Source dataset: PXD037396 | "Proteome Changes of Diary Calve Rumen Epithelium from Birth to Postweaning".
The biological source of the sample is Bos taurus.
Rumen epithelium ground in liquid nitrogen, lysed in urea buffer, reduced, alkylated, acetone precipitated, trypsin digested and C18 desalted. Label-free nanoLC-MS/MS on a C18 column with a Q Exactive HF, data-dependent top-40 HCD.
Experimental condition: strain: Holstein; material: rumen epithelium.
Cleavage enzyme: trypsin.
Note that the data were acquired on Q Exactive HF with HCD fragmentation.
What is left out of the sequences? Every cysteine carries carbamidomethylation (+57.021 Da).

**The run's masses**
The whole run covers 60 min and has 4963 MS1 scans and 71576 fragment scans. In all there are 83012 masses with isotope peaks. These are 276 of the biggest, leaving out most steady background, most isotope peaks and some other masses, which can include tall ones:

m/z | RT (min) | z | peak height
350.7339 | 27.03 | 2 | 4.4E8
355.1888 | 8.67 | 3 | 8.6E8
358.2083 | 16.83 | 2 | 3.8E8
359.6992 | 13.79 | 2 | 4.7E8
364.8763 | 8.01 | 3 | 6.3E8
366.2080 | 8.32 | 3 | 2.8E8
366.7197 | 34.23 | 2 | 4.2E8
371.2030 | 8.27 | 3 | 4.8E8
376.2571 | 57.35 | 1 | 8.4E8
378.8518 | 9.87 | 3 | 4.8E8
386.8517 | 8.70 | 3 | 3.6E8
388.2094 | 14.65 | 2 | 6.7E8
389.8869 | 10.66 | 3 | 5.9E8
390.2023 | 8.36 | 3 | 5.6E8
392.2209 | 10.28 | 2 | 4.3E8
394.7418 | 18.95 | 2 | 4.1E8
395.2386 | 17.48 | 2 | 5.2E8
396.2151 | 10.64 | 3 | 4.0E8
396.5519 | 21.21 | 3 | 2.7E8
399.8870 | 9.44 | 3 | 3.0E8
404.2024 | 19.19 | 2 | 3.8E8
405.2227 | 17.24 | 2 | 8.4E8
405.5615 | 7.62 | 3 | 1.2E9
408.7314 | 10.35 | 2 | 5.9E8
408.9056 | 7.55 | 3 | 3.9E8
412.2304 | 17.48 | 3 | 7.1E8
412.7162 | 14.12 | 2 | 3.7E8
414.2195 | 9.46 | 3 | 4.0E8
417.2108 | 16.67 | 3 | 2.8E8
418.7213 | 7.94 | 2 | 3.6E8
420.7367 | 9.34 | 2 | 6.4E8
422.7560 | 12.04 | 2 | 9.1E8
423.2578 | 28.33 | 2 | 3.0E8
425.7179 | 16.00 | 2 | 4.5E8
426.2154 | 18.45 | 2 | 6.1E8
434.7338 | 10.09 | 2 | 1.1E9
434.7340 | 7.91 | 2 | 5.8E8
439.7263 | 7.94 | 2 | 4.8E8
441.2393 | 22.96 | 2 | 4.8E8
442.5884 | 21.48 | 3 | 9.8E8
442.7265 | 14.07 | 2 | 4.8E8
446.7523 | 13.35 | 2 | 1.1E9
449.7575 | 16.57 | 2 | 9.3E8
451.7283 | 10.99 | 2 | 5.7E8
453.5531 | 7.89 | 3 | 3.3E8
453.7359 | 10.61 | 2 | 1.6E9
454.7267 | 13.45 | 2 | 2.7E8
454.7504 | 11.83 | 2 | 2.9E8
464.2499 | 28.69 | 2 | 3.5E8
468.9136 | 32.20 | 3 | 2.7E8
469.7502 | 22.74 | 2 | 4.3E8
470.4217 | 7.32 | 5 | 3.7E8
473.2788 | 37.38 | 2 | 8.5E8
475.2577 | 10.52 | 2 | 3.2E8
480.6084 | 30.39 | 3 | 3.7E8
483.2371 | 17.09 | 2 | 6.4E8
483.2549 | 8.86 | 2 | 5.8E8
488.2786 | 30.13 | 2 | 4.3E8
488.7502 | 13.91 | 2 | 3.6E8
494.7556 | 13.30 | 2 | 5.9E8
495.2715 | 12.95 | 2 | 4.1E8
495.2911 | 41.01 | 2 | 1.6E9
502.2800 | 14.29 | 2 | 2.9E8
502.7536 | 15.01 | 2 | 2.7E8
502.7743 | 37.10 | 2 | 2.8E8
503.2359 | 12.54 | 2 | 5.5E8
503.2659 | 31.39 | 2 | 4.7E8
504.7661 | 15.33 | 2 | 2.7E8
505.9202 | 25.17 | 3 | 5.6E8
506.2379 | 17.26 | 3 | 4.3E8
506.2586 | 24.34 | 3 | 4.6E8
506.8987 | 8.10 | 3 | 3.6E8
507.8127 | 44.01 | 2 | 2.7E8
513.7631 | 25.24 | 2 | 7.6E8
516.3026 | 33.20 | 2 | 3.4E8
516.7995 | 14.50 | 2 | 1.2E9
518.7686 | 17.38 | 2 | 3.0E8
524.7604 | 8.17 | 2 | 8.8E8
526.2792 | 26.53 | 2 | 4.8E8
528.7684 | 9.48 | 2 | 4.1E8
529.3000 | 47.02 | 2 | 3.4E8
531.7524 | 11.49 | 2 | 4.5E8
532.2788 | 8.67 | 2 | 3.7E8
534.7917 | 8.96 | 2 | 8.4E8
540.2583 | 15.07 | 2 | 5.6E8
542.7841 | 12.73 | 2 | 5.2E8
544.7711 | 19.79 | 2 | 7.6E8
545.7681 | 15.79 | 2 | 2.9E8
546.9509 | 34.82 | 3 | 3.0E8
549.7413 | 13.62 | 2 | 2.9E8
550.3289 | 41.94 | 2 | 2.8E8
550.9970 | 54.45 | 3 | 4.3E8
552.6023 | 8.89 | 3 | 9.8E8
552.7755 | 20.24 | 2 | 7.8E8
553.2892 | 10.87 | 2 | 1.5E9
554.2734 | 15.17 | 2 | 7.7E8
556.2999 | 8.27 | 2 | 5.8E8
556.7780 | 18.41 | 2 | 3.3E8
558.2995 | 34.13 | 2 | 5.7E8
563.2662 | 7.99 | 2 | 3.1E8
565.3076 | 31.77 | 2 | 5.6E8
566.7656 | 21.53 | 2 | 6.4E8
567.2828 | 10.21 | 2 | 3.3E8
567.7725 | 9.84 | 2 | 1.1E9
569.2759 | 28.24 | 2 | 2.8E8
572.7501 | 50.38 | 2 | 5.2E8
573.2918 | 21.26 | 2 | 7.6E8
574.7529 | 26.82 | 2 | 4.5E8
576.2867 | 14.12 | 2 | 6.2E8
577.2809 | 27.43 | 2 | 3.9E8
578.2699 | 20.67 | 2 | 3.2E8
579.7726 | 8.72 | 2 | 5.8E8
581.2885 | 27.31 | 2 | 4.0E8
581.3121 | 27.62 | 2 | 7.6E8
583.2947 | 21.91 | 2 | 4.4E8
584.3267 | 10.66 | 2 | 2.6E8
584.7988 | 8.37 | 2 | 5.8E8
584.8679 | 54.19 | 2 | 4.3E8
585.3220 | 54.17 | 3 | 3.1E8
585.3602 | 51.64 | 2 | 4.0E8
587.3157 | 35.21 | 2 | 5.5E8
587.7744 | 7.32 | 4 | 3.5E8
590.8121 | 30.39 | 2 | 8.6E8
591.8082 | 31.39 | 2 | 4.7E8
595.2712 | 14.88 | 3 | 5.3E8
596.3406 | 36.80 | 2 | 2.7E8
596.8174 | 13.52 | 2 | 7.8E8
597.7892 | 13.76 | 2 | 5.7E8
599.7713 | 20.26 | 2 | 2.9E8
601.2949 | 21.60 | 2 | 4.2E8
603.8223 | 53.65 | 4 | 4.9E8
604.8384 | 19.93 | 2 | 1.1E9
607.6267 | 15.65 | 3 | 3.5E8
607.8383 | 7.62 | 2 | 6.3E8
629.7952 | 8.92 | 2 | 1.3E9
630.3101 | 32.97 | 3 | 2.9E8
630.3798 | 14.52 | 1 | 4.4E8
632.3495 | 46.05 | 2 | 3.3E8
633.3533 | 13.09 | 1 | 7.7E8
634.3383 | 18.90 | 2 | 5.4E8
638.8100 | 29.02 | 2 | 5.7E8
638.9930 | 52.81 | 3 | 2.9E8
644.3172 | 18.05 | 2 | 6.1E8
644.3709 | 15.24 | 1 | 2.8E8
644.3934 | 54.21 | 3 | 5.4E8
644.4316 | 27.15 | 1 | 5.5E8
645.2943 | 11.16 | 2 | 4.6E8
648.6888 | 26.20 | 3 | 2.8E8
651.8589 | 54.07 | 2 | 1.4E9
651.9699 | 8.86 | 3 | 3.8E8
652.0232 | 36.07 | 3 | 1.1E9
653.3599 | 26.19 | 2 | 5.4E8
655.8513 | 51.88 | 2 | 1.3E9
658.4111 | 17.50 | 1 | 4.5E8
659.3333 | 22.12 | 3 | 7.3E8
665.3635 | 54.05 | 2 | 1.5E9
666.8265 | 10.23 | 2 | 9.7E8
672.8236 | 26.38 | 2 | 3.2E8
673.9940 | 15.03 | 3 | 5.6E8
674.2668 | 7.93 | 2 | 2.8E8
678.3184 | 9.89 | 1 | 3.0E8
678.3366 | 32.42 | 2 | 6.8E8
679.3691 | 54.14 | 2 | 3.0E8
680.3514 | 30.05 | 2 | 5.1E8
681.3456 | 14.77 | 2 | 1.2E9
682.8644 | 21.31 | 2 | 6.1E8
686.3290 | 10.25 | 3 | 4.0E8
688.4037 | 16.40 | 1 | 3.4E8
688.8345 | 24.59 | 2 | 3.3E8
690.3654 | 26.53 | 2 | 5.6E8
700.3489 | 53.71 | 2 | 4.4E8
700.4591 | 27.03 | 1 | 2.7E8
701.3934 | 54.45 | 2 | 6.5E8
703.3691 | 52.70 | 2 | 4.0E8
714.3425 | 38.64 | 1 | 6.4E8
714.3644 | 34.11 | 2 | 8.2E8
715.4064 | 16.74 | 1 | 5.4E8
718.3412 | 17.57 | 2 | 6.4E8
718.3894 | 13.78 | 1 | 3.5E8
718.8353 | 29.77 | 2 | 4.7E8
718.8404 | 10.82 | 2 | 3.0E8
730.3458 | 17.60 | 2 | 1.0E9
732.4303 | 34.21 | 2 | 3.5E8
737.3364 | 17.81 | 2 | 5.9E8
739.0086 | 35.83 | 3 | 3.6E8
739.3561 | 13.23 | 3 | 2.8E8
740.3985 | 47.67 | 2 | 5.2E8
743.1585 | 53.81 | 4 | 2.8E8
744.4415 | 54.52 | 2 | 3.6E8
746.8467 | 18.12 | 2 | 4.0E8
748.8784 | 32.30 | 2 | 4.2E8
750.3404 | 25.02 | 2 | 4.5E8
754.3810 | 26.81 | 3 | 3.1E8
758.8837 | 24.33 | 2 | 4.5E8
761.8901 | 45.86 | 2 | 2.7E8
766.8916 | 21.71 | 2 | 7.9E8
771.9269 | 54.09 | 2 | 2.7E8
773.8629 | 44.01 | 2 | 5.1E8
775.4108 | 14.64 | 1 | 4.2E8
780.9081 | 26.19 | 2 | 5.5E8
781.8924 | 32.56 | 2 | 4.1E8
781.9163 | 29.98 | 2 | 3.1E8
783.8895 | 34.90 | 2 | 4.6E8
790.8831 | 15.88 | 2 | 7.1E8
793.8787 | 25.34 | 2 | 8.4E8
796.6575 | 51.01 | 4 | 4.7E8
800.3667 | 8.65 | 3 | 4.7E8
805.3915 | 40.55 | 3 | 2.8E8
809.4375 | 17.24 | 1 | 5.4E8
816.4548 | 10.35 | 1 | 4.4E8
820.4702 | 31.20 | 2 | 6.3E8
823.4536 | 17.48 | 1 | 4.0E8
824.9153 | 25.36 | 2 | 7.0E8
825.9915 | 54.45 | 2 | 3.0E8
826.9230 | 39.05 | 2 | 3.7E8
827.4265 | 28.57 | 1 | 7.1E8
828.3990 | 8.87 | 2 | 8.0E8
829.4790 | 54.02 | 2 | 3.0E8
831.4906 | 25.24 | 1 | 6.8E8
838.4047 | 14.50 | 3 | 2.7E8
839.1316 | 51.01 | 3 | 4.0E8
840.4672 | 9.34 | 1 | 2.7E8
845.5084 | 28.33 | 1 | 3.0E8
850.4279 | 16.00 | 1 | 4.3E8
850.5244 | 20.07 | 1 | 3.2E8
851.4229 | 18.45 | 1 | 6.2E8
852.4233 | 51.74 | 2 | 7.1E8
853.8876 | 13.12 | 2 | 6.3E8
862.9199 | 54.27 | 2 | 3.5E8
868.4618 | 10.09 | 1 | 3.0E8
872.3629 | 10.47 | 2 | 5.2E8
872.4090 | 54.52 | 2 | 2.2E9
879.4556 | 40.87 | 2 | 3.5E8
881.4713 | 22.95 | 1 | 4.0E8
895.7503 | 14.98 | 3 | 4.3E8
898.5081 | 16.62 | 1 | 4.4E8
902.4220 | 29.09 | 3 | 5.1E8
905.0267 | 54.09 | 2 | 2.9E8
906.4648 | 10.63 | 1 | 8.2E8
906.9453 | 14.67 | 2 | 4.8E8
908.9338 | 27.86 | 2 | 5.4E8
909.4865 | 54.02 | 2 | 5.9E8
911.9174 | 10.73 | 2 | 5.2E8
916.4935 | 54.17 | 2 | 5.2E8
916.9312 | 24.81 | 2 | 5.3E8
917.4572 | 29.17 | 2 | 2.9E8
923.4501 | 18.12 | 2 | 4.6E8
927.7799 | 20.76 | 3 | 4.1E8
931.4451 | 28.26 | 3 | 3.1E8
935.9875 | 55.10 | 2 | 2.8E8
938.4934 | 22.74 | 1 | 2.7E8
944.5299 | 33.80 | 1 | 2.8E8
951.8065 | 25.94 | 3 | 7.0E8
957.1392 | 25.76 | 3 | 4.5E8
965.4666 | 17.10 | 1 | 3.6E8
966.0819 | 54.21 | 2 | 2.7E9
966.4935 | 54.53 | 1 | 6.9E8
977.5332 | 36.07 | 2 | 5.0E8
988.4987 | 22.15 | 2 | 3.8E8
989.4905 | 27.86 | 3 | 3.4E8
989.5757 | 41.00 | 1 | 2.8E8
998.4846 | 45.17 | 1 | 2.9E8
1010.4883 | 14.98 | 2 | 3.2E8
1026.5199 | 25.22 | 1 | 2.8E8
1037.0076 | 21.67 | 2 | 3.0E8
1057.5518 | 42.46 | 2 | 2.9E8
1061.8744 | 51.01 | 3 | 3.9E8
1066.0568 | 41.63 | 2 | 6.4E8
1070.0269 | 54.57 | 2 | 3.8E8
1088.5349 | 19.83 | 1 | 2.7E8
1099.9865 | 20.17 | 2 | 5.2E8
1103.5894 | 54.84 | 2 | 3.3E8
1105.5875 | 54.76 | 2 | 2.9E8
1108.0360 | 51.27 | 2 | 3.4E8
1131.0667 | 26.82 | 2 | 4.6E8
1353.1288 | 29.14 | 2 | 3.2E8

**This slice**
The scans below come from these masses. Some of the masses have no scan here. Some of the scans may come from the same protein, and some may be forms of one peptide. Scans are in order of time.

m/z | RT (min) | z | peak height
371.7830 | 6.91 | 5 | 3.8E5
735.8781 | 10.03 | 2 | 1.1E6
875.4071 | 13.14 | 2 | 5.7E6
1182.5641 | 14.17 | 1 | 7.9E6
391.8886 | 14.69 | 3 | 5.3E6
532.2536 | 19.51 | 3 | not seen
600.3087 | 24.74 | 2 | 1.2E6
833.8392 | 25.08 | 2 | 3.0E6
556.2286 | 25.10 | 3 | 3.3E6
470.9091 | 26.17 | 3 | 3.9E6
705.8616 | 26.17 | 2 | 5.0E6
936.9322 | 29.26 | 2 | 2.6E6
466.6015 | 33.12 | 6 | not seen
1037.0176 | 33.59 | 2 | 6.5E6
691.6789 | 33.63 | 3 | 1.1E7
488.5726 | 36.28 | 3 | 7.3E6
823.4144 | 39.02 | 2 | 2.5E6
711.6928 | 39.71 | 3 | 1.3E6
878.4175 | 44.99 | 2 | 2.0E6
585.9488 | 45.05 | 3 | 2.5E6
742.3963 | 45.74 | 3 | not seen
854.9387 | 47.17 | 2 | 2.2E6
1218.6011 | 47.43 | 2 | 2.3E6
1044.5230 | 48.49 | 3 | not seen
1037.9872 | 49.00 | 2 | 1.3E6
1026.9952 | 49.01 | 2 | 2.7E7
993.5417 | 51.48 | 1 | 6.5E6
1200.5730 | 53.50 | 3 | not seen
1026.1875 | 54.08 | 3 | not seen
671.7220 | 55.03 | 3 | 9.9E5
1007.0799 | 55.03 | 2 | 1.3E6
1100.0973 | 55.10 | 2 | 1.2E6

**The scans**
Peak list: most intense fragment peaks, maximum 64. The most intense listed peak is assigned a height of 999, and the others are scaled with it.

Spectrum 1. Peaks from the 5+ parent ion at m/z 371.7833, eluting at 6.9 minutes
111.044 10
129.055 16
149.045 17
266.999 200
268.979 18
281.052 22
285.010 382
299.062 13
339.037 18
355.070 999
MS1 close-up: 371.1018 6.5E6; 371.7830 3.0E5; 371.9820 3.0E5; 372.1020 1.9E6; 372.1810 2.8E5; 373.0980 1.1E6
Ranking: unidentified

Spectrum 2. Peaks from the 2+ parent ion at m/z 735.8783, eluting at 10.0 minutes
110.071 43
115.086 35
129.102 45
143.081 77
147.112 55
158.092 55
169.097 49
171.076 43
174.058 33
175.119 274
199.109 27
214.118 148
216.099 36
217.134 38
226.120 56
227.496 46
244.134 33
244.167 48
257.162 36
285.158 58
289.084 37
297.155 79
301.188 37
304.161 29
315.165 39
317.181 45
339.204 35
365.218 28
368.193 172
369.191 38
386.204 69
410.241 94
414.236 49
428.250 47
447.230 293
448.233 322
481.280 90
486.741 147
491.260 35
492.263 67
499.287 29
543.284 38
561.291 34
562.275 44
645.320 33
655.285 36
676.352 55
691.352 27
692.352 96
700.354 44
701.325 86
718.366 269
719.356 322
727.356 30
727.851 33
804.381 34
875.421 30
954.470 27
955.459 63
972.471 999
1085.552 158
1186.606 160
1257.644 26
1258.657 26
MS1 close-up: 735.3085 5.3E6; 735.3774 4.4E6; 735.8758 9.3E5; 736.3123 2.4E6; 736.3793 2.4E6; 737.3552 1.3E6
Ranking:
1. AAAATLPANEKEER (prob. 99%)
Protein: Solute carrier family 7 member 5 (SLC7A5, A0A3Q1LKY5)
Ions assigned:
| m/z | ion |
|---|---|
| 972.471 | y8 |
| 175.119 | y1 |
| 368.193 | b5-H2O |
| 1186.606 | y10 |
| 1085.552 | y9 |
| 214.118 | b3 |
| 486.741 | y8 2+ |
| 481.280 | b6-H2O |
| 143.081 | b2 |
| 386.204 | b5 |
| 285.158 | b4 |
| 158.092 | y1-NH3 |
| 169.097 | int PA |
| 700.354 | y13 2+ |
| 315.165 | int AAAT |
| 543.284 | y9 2+ |
| 257.162 | a4 |
| 115.086 | a2 |
| 804.381 | y6 |
| 875.421 | y7 |
| 304.161 | y2 |
| 499.287 | b6 |
| 954.470 | y8-H2O |
| 691.352 | y13-H2O 2+ |
| 1258.657 | y11 isotope |
| 1257.644 | y11 |

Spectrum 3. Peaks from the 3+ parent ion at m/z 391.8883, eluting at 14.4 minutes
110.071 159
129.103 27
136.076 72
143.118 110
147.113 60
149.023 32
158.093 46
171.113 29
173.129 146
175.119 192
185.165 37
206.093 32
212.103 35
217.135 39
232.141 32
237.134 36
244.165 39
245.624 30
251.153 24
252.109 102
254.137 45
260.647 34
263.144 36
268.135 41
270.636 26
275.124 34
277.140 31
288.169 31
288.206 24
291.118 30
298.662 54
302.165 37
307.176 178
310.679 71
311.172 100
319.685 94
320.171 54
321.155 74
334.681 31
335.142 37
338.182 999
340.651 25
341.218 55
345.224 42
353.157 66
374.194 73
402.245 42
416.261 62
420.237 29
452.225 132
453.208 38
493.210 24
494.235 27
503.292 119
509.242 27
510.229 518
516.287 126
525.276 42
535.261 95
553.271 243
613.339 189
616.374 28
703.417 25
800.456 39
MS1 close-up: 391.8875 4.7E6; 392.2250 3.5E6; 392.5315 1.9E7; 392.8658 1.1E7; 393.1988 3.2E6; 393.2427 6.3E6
Ranking:
1. VHHPSLSALGR (prob. 99%)
Protein: TAP binding protein (TAPBP, A0AAA9SIH1)
Ions assigned:
| m/z | ion |
|---|---|
| 175.119 | y1 |
| 110.071 | H immonium |
| 503.292 | y5 |
| 374.194 | b3 |
| 416.261 | y4 |
| 158.093 | y1-NH3 |
| 345.224 | y3 |
| 800.456 | y8 |
| 237.134 | b2 |
| 232.141 | y2 |
| 616.374 | y6 |
| 270.636 | b5-H2O 2+ |
| 703.417 | y7 |

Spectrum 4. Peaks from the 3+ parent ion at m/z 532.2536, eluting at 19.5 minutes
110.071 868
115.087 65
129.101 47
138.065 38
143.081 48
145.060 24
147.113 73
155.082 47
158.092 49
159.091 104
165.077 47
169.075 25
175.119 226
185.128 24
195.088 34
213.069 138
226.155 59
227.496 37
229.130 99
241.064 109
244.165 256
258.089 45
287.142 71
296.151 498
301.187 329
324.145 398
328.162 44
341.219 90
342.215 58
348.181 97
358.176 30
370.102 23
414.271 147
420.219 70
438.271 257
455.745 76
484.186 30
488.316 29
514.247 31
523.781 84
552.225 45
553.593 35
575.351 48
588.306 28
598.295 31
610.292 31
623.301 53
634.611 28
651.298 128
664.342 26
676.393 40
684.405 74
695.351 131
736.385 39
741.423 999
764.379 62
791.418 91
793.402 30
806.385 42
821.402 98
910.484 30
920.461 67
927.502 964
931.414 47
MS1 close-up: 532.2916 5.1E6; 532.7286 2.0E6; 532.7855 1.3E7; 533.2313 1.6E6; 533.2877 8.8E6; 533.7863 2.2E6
Ranking:
1. RLDSEGGSEMLSSAR (prob. 90%)
Protein: ENDOD1 protein (ENDOD1, A7YY77)
Ions assigned:
| m/z | ion |
|---|---|
| 175.119 | y1 |
| 229.130 | y2-NH3 |
| 420.219 | y4 |
| 158.092 | y1-NH3 |
| 931.414 | b9 |
| 358.176 | b7 2+ |
| 793.402 | y7 |
| 664.342 | y6 |
Likely co-fragmented peptide: HWGGNVLGPK/2 at m/z 532.79, with y1 147.113, y2 244.165, y3 301.187, b2 324.145, y4 414.271, b6 651.298, y7 684.405, y8 741.423, b7 764.379, b8 821.402, y9 927.502

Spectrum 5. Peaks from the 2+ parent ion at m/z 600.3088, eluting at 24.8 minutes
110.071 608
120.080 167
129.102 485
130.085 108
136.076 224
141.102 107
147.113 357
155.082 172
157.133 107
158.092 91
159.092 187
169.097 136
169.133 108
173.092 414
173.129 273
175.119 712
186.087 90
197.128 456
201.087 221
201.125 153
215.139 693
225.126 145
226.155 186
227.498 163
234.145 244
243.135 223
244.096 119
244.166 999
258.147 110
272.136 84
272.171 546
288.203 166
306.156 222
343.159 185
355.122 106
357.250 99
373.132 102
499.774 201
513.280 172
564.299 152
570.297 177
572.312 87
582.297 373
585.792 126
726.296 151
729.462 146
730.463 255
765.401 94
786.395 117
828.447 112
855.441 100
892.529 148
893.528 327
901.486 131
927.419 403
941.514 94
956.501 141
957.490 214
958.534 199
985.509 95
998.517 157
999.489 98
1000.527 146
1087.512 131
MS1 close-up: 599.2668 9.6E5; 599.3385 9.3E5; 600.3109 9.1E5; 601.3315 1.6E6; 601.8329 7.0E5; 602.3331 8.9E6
Ranking:
1. ELEENEVIPK (prob. 99%)
Protein: Syndecan (SDC4, E1BKS1)
Ions assigned:
| m/z | ion |
|---|---|
| 244.166 | y2 |
| 215.139 | a2 |
| 129.102 | y1-H2O |
| 147.113 | y1 |
| 243.135 | b2 |
| 957.490 | y8 |
| 226.155 | y2-H2O |
| 343.159 | int NEV |
| 726.296 | b6-H2O |
| 225.126 | b2-H2O |
| 828.447 | y7 |
| 130.085 | y1-NH3 |
| 357.250 | y3 |

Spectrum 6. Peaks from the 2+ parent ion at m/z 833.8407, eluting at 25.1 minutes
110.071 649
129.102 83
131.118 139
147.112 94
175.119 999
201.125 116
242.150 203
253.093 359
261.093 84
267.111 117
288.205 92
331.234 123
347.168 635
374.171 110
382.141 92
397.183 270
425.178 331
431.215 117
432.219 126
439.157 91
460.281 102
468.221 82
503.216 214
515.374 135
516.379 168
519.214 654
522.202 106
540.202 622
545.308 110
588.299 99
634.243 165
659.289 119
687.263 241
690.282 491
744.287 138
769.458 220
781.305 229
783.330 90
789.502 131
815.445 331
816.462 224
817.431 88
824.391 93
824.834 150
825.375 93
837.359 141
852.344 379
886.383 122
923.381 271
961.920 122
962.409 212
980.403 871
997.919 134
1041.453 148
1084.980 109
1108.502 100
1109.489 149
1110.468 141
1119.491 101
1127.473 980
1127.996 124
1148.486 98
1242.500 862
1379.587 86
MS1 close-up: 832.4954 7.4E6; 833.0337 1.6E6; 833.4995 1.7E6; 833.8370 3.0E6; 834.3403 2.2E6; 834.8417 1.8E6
Ranking:
1. TGEHDFGAAFDGDGDR (prob. 99%)
Protein: Phosphoglucomutase-1 (PGM1, Q08DP0)
Ions assigned:
| m/z | ion |
|---|---|
| 175.119 | y1 |
| 1127.473 | y11 |
| 980.403 | y10 |
| 1242.500 | y12 |
| 519.214 | y5 |
| 110.071 | H immonium |
| 347.168 | y3 |
| 540.202 | b5 |
| 690.282 | y13 2+ |
| 852.344 | y8 |
| 253.093 | int HD |
| 425.178 | b4 |
| 923.381 | y9 |
| 397.183 | a4 |
| 687.263 | b6 |
| 781.305 | y7 |
| 962.409 | y10-H2O |
| 634.243 | y6 |
| 824.834 | prec-H2O 2+ |
| 1110.468 | y11-NH3 |
| 744.287 | b7 |
| 886.383 | b9 |
| 522.202 | b5-H2O |
| 439.157 | int GEHD |
| 783.330 | y15 2+ |

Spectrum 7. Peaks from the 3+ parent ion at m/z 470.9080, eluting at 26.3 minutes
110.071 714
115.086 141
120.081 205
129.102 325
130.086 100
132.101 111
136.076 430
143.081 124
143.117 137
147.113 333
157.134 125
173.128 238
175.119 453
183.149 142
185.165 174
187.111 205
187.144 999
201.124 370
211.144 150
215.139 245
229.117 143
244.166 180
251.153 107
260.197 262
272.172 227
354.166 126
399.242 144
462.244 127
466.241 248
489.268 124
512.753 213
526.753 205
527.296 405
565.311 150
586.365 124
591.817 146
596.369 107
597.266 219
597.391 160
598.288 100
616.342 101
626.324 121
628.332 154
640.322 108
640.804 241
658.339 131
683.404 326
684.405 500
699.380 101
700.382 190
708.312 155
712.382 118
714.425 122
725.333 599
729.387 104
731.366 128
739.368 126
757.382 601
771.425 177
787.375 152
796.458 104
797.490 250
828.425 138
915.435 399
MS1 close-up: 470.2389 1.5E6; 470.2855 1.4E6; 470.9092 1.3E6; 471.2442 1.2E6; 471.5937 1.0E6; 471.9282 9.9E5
Ranking:
1. LREQMEQHLNL (prob. 99%)
Protein: Medium-chain acyl-CoA ligase ACSF2, mitochondrial (ACSF2, Q17QJ1)
Ions assigned:
| m/z | ion |
|---|---|
| 110.071 | H immonium |
| 527.296 | b4 |
| 915.435 | b7 |
| 640.804 | y10-NH3 2+ |
| 526.753 | b8 2+ |
| 787.375 | b6 |
| 399.242 | b3 |
| 229.117 | y2-NH3 |
| 658.339 | b5 |
| 132.101 | y1 |
| 640.322 | b10 2+ |

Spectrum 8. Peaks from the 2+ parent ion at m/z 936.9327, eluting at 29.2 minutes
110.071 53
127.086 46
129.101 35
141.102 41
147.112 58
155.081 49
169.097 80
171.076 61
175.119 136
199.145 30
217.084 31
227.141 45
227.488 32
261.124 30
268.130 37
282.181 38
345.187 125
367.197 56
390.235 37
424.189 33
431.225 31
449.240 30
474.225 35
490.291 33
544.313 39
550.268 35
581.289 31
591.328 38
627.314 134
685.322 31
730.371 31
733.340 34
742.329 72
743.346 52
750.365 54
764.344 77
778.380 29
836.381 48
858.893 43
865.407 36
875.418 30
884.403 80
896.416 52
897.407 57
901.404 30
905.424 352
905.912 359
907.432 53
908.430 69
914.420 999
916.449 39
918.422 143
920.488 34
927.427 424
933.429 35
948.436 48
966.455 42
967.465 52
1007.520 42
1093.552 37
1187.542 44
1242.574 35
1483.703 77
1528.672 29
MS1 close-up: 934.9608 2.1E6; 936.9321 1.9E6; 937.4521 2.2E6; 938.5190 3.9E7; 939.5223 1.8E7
Ranking: no reliable match

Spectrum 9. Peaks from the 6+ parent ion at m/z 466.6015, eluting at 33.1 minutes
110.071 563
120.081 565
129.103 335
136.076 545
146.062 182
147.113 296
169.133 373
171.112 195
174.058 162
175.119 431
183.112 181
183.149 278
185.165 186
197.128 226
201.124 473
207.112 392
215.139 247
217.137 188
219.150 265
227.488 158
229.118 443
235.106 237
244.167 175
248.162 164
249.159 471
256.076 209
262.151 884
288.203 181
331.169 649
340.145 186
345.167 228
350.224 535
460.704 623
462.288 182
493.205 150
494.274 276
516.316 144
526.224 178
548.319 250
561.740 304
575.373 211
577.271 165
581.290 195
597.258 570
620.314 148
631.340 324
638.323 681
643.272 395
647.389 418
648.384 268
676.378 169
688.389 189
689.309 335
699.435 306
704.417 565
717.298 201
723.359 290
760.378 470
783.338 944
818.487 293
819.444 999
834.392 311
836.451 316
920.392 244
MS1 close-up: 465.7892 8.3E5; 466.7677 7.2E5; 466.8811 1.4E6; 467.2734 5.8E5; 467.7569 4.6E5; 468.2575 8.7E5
Ranking: unassigned

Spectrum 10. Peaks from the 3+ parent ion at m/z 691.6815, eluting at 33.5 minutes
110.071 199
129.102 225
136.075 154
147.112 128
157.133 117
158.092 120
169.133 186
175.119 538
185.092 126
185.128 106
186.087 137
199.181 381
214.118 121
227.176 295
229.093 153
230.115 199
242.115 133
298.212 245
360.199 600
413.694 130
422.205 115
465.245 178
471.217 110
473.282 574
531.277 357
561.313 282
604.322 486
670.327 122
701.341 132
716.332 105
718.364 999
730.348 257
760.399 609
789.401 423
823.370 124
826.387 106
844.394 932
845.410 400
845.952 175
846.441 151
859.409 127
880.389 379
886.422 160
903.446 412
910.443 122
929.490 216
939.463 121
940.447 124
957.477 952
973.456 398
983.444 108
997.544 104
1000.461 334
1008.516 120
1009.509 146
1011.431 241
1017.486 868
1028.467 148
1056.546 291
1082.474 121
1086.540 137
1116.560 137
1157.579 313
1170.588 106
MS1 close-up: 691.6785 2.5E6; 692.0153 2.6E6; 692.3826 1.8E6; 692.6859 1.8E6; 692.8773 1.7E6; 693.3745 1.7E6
Ranking:
1. GATLSHYNIVNNANMIGQR (prob. 99%)
Protein: Medium-chain acyl-CoA ligase ACSF2, mitochondrial (ACSF2, Q17QJ1)
Ions assigned:
| m/z | ion |
|---|---|
| 718.364 | y6 |
| 957.477 | b9 |
| 844.394 | b8 |
| 1017.486 | y9 |
| 360.199 | y3 |
| 473.282 | y4 |
| 175.119 | y1 |
| 604.322 | y5 |
| 789.401 | y7 |
| 903.446 | y8 |
| 1000.461 | y9-NH3 |
| 1056.546 | b10 |
| 730.348 | b7 |
| 110.071 | H immonium |
| 230.115 | b3 |
| 886.422 | y8-NH3 |
| 136.075 | Y immonium |
| 229.093 | int NN |
| 186.087 | int NA |
| 1116.560 | y10 |
| 701.341 | y6-NH3 |
| 413.694 | b8-H2O 2+ |
| 940.447 | b9-NH3 |
| 214.118 | int VN |
| 939.463 | b9-H2O |
| 1008.516 | y18 2+ |
| 158.092 | y1-NH3 |
| 1170.588 | b11 |
| 826.387 | b8-H2O |
Likely co-fragmented peptide: LIAINVNDPEASK/2 at m/z 692.38, with y1 147.112, b2 227.176, b3 298.212, y5 531.277, y8 859.409, y9 973.456, y10 1086.540, y11 1157.579

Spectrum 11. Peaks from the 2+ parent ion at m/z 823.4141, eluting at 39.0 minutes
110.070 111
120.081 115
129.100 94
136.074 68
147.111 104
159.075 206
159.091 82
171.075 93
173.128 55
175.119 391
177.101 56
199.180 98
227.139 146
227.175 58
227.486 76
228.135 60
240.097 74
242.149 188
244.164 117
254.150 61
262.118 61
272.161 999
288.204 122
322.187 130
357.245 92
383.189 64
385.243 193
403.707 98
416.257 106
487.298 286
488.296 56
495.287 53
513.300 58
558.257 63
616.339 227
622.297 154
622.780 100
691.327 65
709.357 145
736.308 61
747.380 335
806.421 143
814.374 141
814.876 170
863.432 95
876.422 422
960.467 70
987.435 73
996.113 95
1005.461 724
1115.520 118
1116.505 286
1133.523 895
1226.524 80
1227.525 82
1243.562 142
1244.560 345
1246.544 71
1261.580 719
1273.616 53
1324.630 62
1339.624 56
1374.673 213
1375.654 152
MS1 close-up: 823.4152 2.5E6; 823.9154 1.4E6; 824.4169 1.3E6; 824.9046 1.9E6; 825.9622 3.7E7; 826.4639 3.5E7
Ranking:
1. TGLLQQEEMEAQLR (prob. 99%)
Protein: Sad1 and UNC84 domain containing 2 (SUN2, F6PTU3)
Ions assigned:
| m/z | ion |
|---|---|
| 272.161 | b3 |
| 1133.523 | y9 |
| 1005.461 | y8 |
| 1261.580 | y10 |
| 876.422 | y7 |
| 175.119 | y1 |
| 1244.560 | y10-NH3 |
| 747.380 | y6 |
| 487.298 | y4 |
| 1116.505 | y9-NH3 |
| 616.339 | y5 |
| 1374.673 | y11 |
| 159.075 | b2 |
| 385.243 | b4 |
| 242.149 | int LQ |
| 622.297 | y10-H2O 2+ |
| 1243.562 | y10-H2O |
| 288.204 | y2 |
| 1115.520 | y9-H2O |
| 244.164 | a3 |
| 416.257 | y3 |
| 622.780 | y10-NH3 2+ |
| 199.180 | int LL-CO |
| 558.257 | y9-H2O 2+ |
| 254.150 | b3-H2O |
| 513.300 | b5 |
| 227.175 | int LL |
| 495.287 | b5-H2O |

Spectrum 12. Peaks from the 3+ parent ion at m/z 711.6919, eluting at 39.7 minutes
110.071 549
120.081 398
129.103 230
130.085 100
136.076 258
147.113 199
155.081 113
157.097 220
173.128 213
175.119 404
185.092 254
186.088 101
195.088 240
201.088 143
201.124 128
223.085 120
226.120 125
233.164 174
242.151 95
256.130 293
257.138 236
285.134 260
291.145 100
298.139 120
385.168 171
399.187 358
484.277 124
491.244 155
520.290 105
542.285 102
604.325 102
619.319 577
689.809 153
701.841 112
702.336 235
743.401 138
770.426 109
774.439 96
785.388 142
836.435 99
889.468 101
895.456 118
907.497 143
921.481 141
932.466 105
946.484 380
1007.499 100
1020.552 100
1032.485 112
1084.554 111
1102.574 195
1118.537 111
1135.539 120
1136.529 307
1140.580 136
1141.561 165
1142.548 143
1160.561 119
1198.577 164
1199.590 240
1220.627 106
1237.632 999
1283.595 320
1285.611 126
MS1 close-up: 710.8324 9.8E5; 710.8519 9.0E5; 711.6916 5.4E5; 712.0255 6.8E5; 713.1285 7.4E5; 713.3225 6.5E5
Ranking:
1. SPAEPTEALPGPESHLTFPR (prob. 90%)
Protein: Chromosome 23 C6orf132 homolog (C23H6orf132, A0A3Q1LLX1)
Ions assigned:
| m/z | ion |
|---|---|
| 1237.632 | y11 |
| 619.319 | y11 2+ |
| 110.071 | H immonium |
| 175.119 | y1 |
| 120.081 | F immonium |
| 399.187 | int AEPT |
| 256.130 | b3 |
| 185.092 | b2 |
| 157.097 | a2 |
| 385.168 | b4 |
| 1140.580 | y10 |
| 298.139 | int PAE |
| 1032.485 | b11-H2O |
| 770.426 | y6 |
| 520.290 | y4 |
| 542.285 | y9 2+ |

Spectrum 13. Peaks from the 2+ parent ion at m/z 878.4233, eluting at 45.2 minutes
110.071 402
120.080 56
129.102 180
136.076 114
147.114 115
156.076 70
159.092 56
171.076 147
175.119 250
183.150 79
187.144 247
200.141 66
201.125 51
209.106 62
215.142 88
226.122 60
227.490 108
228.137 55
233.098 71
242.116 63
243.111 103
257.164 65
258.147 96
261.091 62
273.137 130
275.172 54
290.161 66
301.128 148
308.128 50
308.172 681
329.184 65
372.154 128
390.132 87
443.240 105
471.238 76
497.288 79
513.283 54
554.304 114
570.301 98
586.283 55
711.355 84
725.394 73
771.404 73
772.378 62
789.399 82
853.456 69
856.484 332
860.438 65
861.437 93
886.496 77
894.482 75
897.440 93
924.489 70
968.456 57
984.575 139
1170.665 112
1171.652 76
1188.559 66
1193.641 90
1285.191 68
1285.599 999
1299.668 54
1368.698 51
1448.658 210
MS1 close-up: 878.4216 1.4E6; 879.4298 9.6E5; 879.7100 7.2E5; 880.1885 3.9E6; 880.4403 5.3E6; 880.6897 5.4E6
Ranking:
1. VAHYPYQWYLMER (prob. 99%)
Protein: NADH dehydrogenase [ubiquinone] 1 alpha subcomplex subunit 1 (NDUFA1, Q02377)
Ions assigned:
| m/z | ion |
|---|---|
| 1285.599 | y9 |
| 308.172 | b3 |
| 110.071 | H immonium |
| 175.119 | y1 |
| 1448.658 | y10 |
| 136.076 | Y immonium |
| 443.240 | a4 |
| 897.440 | y6 |
| 711.355 | y5 |
| 471.238 | b4 |
| 1188.559 | y8 |
| 290.161 | b3-H2O |
| 159.092 | W immonium |

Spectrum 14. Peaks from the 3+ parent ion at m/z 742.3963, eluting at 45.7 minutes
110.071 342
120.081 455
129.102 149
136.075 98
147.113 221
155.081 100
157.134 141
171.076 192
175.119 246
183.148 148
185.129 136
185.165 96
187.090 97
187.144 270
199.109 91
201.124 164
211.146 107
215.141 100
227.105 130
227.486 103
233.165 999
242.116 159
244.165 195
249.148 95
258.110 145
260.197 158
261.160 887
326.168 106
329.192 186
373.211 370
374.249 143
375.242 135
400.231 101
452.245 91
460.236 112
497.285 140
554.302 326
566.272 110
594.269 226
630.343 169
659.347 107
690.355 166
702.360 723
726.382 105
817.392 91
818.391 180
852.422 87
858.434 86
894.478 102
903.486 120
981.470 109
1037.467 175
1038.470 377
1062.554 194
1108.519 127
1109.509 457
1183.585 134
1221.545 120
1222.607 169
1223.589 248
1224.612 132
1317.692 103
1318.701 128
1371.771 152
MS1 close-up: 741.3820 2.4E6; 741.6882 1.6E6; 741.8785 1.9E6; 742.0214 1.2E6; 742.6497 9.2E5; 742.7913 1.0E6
Ranking:
1. IFPEVMHPLVPIDNHIPEK (prob. 90%)
Protein: Syndecan (SDC4, E1BKS1)
Ions assigned:
| m/z | ion |
|---|---|
| 233.165 | a2 |
| 261.160 | b2 |
| 120.081 | F immonium |
| 373.211 | y3 |
| 110.071 | H immonium |
| 594.269 | int PEVMH |
| 147.113 | y1 |
| 1062.554 | y9 |
| 690.355 | int PIDNHI |
| 1371.771 | y12 |
| 129.102 | y1-H2O |
| 852.422 | y7 |
Likely co-fragmented peptide: LFLAGYDPTPTMR/2 at m/z 741.37, with y1 175.119, y6 702.360, y7 817.392, y9 1037.467, y10 1108.519

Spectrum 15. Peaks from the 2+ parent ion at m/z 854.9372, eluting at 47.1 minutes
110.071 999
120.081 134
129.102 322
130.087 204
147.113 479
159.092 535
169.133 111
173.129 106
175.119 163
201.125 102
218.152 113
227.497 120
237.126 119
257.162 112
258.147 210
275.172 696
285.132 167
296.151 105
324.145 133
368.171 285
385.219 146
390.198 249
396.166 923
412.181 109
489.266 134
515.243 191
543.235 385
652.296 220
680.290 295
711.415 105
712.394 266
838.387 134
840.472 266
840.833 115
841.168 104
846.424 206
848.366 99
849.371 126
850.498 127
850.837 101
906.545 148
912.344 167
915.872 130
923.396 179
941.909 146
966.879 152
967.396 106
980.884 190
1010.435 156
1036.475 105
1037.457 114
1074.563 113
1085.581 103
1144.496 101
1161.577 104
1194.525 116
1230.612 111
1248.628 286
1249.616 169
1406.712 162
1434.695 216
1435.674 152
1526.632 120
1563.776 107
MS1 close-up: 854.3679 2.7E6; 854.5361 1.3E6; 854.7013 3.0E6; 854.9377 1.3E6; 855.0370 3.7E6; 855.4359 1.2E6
Ranking:
1. RLDALAAEFSSSWQK (prob. 99%)
Protein: Sad1 and UNC84 domain containing 2 (SUN2, F6PTU3)
Ions assigned:
| m/z | ion |
|---|---|
| 275.172 | y2 |
| 159.092 | W immonium |
| 147.113 | y1 |
| 129.102 | y1-H2O |
| 1248.628 | b12 |
| 840.472 | b8 |
| 1434.695 | b13 |
| 258.147 | y2-NH3 |
| 846.424 | prec-NH3 2+ |
| 130.087 | y1-NH3 |
| 1406.712 | a13 |
| 385.219 | b3 |
| 120.081 | F immonium |
| 1074.563 | b10 |
| 257.162 | y2-H2O |
| 1230.612 | b12-H2O |
| 711.415 | b7 |
| 1161.577 | b11 |

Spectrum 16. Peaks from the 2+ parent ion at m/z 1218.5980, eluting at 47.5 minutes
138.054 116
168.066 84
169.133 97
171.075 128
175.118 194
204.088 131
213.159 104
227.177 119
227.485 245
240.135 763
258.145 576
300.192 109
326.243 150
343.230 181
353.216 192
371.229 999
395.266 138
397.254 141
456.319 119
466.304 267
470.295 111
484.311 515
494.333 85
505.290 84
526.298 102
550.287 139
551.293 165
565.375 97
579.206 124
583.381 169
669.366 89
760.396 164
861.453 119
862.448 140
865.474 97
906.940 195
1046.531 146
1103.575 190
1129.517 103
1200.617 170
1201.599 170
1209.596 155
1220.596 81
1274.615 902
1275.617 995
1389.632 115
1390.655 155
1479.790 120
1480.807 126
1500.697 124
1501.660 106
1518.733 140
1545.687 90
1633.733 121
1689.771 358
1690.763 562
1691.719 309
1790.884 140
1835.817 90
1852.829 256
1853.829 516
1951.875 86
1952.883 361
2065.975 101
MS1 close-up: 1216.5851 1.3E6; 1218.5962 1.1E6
Ranking:
1. ASVLIVYGDQDPMGQ[Deamidated]TSFEHLK (prob. 25%)
2. ASVLIVYGDQ[Deamidated]DPMGQTSFEHLK (prob. 20%)
3. anything else (prob. 55%)
Positional isomers that this scan does not fully resolve.
Protein: Putative protein-lysine deacylase ABHD14B (ABHD14B, A7YY28), if the peptide is right
Ions assigned, assuming the first:
| m/z | ion |
|---|---|
| 371.229 | b4 |
| 1275.617 | y11 |
| 240.135 | b3-H2O |
| 258.145 | b3 |
| 1690.763 | y15 |
| 1853.829 | y16 |
| 484.311 | b5 |
| 1952.883 | y17 |
| 466.304 | b5-H2O |
| 353.216 | b4-H2O |
| 583.381 | b6 |
| 760.396 | y6 |
| 1209.596 | prec-H2O 2+ |
| 1390.655 | y12 |
| 397.254 | y3 |
| 1500.697 | y13-H2O |
| 1633.733 | y14 |
| 227.177 | int LI |
| 456.319 | a5 |
| 861.453 | y7 |
| 300.192 | int SVL |
| 1501.660 | y13-NH3 |
| 213.159 | int VL |
| 526.298 | y4 |
| 2065.975 | y18 |
| 565.375 | b6-H2O |
| 1835.817 | y16-H2O |

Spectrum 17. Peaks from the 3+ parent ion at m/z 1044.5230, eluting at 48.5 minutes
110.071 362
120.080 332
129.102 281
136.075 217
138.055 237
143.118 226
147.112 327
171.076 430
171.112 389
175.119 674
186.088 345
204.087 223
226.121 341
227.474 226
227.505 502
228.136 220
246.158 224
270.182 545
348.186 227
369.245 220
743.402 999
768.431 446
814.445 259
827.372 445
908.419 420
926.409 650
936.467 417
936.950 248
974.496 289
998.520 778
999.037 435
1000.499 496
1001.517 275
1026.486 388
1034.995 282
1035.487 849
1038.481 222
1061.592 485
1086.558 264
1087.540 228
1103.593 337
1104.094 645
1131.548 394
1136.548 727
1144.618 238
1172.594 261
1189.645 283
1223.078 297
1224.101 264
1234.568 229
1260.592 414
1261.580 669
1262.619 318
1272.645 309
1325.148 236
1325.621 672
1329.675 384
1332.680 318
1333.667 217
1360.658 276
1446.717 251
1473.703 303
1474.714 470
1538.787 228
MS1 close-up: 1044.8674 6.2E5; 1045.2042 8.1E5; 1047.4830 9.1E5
Ranking:
1. SSGELDHTVPLPVGGFSYVQGHVGLHLSNK (prob. 90%)
Protein: Medium-chain acyl-CoA ligase ACSF2, mitochondrial (ACSF2, Q17QJ1)
Ions assigned:
| m/z | ion |
|---|---|
| 998.520 | y19 2+ |
| 1136.548 | b11 |
| 926.409 | b9 |
| 1104.094 | y21 2+ isotope |
| 270.182 | int VGL |
| 1061.592 | y10 |
| 768.431 | y7 |
| 908.419 | b9-H2O |
| 1329.675 | y25 2+ |
| 110.071 | H immonium |
| 1103.593 | y21 2+ |
| 120.080 | F immonium |
| 147.112 | y1 |
| 1332.680 | b13 |
| 1189.645 | y11 |
| 129.102 | y1-H2O |
| 1172.594 | y11-NH3 |
| 1446.717 | b15 |
| 1144.618 | y22-NH3 2+ |
| 1538.787 | y14 |
| 348.186 | y3 |
| 136.075 | Y immonium |

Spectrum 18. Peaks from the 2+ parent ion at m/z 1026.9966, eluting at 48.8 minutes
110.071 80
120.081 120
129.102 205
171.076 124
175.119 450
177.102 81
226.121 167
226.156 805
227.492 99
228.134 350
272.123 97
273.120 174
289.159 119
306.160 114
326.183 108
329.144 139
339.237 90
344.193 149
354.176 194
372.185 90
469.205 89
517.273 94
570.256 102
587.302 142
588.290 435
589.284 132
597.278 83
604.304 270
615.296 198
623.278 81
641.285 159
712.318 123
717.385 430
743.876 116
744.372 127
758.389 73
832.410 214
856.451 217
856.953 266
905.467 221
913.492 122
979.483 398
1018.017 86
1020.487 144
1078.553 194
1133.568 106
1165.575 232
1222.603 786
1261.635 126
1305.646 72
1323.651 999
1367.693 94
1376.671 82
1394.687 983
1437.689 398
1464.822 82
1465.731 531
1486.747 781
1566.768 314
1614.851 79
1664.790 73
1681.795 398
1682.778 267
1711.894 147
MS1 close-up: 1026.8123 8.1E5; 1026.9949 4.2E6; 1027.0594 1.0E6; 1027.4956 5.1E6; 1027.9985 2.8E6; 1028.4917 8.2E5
Ranking:
1. GTGGVDTAATGSVFDISNLDR (prob. 99%)
Protein: Creatine kinase U-type, mitochondrial (CKMT1, Q9TTK8)
Ions assigned:
| m/z | ion |
|---|---|
| 1323.651 | y12 |
| 1394.687 | y13 |
| 1222.603 | y11 |
| 1465.731 | y14 |
| 175.119 | y1 |
| 717.385 | y6 |
| 1681.795 | y16 |
| 979.483 | y8 |
| 228.134 | int NL |
| 1566.768 | y15 |
| 604.304 | y5 |
| 1165.575 | y10 |
| 832.410 | y7 |
| 1078.553 | y9 |
| 354.176 | b5-H2O |
| 273.120 | b4 |
| 641.285 | b8-H2O |
| 344.193 | a5 |
| 329.144 | int GGVD |
| 712.318 | b9-H2O |
| 120.081 | F immonium |
| 570.256 | b7-H2O |
| 272.123 | int GVD |
| 517.273 | y4 |
| 372.185 | b5 |
| 469.205 | b6-H2O |
| 1376.671 | y13-H2O |
| 1664.790 | y16-NH3 |
| 1305.646 | y12-H2O |

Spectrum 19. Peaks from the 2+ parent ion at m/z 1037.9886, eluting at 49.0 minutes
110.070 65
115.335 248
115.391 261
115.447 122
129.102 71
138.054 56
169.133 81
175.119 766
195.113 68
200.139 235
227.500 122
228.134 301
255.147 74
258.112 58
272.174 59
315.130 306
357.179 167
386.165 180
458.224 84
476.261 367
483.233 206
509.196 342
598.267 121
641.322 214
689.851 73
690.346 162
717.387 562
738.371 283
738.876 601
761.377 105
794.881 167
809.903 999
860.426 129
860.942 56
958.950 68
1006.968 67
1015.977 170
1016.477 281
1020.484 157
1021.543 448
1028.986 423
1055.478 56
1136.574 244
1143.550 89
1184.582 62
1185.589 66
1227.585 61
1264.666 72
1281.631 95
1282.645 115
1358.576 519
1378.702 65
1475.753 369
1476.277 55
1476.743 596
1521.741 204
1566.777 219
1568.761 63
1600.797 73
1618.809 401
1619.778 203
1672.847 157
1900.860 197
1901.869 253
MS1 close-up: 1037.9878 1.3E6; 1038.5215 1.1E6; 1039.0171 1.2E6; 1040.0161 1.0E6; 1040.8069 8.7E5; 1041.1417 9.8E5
Ranking: not identified

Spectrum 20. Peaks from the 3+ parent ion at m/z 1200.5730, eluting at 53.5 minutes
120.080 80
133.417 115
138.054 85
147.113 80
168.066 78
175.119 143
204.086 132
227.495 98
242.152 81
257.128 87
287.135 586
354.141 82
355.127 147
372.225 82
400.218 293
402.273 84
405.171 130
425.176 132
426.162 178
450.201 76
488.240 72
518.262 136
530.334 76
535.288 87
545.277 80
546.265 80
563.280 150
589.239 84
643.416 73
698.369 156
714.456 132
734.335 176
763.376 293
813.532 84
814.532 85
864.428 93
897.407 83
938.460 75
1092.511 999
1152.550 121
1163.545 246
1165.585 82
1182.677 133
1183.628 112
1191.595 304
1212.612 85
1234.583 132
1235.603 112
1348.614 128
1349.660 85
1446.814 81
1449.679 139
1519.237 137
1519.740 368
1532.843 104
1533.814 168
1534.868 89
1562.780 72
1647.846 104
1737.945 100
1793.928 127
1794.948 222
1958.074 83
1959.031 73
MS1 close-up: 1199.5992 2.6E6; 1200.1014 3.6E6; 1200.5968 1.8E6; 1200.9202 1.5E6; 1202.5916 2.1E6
Ranking:
1. TGQLYPFSLSSDPHSATFTLTNAAPMTPSFQER (prob. 90%)
Protein: ENDOD1 protein (ENDOD1, A7YY77)
Ions assigned:
| m/z | ion |
|---|---|
| 1092.511 | y9 |
| 287.135 | b3 |
| 1519.740 | y28 2+ isotope |
| 400.218 | b4 |
| 763.376 | y6 |
| 1163.545 | y10 |
| 563.280 | b5 |
| 175.119 | y1 |
| 1449.679 | y13 |
| 1519.237 | y28 2+ |
| 1234.583 | y11 |
| 1348.614 | y12 |
| 1152.550 | y21 2+ |
| 864.428 | y7 |
| 535.288 | a5 |
| 372.225 | a4 |
| 545.277 | b5-H2O |
| 546.265 | b5-NH3 |
| 120.080 | F immonium |
| 1562.780 | y14 |

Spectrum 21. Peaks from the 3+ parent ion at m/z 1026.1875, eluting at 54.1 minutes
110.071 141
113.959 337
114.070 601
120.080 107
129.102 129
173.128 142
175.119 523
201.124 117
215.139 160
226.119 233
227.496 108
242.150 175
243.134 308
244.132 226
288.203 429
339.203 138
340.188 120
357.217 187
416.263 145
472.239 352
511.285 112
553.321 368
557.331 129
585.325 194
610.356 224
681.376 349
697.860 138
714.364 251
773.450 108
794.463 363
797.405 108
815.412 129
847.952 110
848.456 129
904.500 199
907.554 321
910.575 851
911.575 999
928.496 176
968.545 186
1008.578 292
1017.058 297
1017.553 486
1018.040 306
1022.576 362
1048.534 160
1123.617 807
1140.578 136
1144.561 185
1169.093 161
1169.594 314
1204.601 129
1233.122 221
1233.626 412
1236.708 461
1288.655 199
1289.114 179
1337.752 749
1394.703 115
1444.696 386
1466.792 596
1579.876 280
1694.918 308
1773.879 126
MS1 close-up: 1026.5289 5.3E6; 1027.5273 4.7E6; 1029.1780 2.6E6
Ranking:
1. LELQQGAGGQGGGGGGLSHEDTLALLEGLVSR (prob. 60%)
2. anything else (prob. 40%)
Protein: Sad1 and UNC84 domain containing 2 (SUN2, F6PTU3), if the peptide is right
Ions assigned:
| m/z | ion |
|---|---|
| 175.119 | y1 |
| 1233.626 | y27 2+ isotope |
| 1169.594 | y25 2+ isotope |
| 243.134 | b2 |
| 1233.122 | y27 2+ |
| 1169.093 | y25 2+ |
| 215.139 | a2 |
| 110.071 | H immonium |
| 1140.578 | y24 2+ |
| 1204.601 | y26 2+ |
| 773.450 | y7 |
| 797.405 | b8 |

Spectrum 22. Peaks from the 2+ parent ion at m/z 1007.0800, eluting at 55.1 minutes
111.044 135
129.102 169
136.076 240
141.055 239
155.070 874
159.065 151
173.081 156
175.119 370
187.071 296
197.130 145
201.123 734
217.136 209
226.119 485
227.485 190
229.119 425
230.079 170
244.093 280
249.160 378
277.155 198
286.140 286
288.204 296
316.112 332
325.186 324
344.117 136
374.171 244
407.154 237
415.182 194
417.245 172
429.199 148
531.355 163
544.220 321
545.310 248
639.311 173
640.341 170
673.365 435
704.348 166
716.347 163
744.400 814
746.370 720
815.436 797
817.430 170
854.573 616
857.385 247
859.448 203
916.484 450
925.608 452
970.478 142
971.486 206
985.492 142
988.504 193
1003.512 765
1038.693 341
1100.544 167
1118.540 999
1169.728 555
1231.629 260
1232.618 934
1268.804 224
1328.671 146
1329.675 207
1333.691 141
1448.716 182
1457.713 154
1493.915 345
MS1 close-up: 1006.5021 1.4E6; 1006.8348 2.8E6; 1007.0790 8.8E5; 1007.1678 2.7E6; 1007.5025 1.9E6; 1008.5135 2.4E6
Ranking:
1. IYQDPQVMLAPLISIALK (prob. 90%)
Protein: Phosphoglucomutase-1 (PGM1, Q08DP0)
Ions assigned:
| m/z | ion |
|---|---|
| 854.573 | y8 |
| 1169.728 | y11 |
| 925.608 | y9 |
| 249.160 | a2 |
| 1493.915 | y14 |
| 1038.693 | y10 |
| 136.076 | Y immonium |
| 1268.804 | y12 |
| 277.155 | b2 |
| 129.102 | y1-H2O |
| 531.355 | y5 |

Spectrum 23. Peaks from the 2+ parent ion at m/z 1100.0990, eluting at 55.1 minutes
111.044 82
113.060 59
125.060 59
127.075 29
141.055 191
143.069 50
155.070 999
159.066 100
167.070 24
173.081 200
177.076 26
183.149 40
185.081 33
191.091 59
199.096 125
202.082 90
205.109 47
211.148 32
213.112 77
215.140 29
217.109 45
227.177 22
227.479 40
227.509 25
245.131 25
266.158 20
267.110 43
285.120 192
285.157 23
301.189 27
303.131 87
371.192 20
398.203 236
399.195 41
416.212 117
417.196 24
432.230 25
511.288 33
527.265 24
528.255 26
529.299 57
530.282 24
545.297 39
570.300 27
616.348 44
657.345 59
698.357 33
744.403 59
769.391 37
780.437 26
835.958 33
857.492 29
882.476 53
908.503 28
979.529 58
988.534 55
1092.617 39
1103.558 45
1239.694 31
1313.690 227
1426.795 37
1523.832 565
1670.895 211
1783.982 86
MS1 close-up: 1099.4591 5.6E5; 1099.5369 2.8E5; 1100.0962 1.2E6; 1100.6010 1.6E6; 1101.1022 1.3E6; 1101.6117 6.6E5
Ranking:
1. NSTIIFPLPIDMLQAIMGPK (prob. 99%)
Protein: STOM protein (STOM, A8E4P3)
Ions assigned:
| m/z | ion |
|---|---|
| 1523.832 | y14 |
| 398.203 | b4-H2O |
| 1313.690 | y12 |
| 1670.895 | y15 |
| 285.120 | b3-H2O |
| 416.212 | b4 |
| 202.082 | b2 |
| 303.131 | b3 |
| 1783.982 | y16 |
| 744.403 | y7 |
| 657.345 | y12 2+ |
| 529.299 | b5 |
| 988.534 | y9 |
| 1103.558 | y10 |
| 616.348 | y6 |
| 399.195 | b4-NH3 |
| 1426.795 | y13 |
| 511.288 | b5-H2O |
| 835.958 | y15 2+ |
| 698.357 | int PIDMLQ |
| 215.140 | int TI |
| 857.492 | y8 |
| 301.189 | y3 |
| 245.131 | int FP |
| 432.230 | y4 |
| 227.177 | int II |

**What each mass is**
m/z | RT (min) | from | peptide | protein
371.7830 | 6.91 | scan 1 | no label | -
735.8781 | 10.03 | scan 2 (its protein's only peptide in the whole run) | AAAATLPANEKEER | SLC7A5 (rests on one peptide)
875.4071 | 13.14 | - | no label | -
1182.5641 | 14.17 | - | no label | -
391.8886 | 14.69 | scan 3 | VHHPSLSALGR | TAPBP
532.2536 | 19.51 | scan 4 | RLDSEGGSEMLSSAR | ENDOD1
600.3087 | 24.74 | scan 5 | ELEENEVIPK | SDC4
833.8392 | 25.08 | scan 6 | TGEHDFGAAFDGDGDR | PGM1
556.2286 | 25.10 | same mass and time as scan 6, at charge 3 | TGEHDFGAAFDGDGDR | PGM1
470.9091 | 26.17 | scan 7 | LREQMEQHLNL | ACSF2
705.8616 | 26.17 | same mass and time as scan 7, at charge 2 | LREQMEQHLNL | ACSF2
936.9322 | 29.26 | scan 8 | no label | -
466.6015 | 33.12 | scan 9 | no label | -
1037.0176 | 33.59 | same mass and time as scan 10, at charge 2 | GATLSHYNIVNNANMIGQR | ACSF2
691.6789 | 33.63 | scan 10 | GATLSHYNIVNNANMIGQR | ACSF2
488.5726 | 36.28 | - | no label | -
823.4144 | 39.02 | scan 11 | TGLLQQEEMEAQLR | SUN2
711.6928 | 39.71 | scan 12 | SPAEPTEALPGPESHLTFPR | C23H6orf132
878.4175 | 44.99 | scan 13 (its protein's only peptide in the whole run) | VAHYPYQWYLMER | NDUFA1 (rests on one peptide)
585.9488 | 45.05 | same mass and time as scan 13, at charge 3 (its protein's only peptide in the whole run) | VAHYPYQWYLMER | NDUFA1 (rests on one peptide)
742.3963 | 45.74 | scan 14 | IFPEVMHPLVPIDNHIPEK | SDC4
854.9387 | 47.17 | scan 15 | RLDALAAEFSSSWQK | SUN2
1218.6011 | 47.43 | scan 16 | ASVLIVYGDQDPMGQ[Deamidated]TSFEHLK (only a guess) | ABHD14B, if the peptide is right
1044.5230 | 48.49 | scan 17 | SSGELDHTVPLPVGGFSYVQGHVGLHLSNK | ACSF2
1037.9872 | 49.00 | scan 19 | no label | -
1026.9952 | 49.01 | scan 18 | GTGGVDTAATGSVFDISNLDR | CKMT1
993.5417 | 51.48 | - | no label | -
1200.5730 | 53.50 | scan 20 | TGQLYPFSLSSDPHSATFTLTNAAPMTPSFQER | ENDOD1
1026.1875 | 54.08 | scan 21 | LELQQGAGGQGGGGGGLSHEDTLALLEGLVSR (uncertain) | SUN2, if the peptide is right
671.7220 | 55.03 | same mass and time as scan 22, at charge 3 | IYQDPQVMLAPLISIALK | PGM1
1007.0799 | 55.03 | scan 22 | IYQDPQVMLAPLISIALK | PGM1
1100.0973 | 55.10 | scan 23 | NSTIIFPLPIDMLQAIMGPK | STOM

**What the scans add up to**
- Scans 4 and 20: 2 peptides of ENDOD1 protein (ENDOD1, A7YY77). These scans cover residues 141-173 and 295-309 of its 500 residues.
- Scans 5 and 14: 2 peptides of Syndecan (SDC4, E1BKS1). These scans cover residues 77-95 and 106-115 of its 199 residues.
- Scans 6 and 22: 2 peptides of Phosphoglucomutase-1 (PGM1, Q08DP0). These scans cover residues 278-293 and 528-545 of its 562 residues.
- Scans 7, 10 and 17: 3 peptides of Medium-chain acyl-CoA ligase ACSF2, mitochondrial (ACSF2, Q17QJ1). These scans cover residues 43-72, 272-290 and 605-615 of its 615 residues.
- Scans 11 and 15: 2 peptides of Sad1 and UNC84 domain containing 2 (SUN2, F6PTU3). These scans cover residues 393-407 and 581-594 of its 825 residues. Scan 21 may belong here too.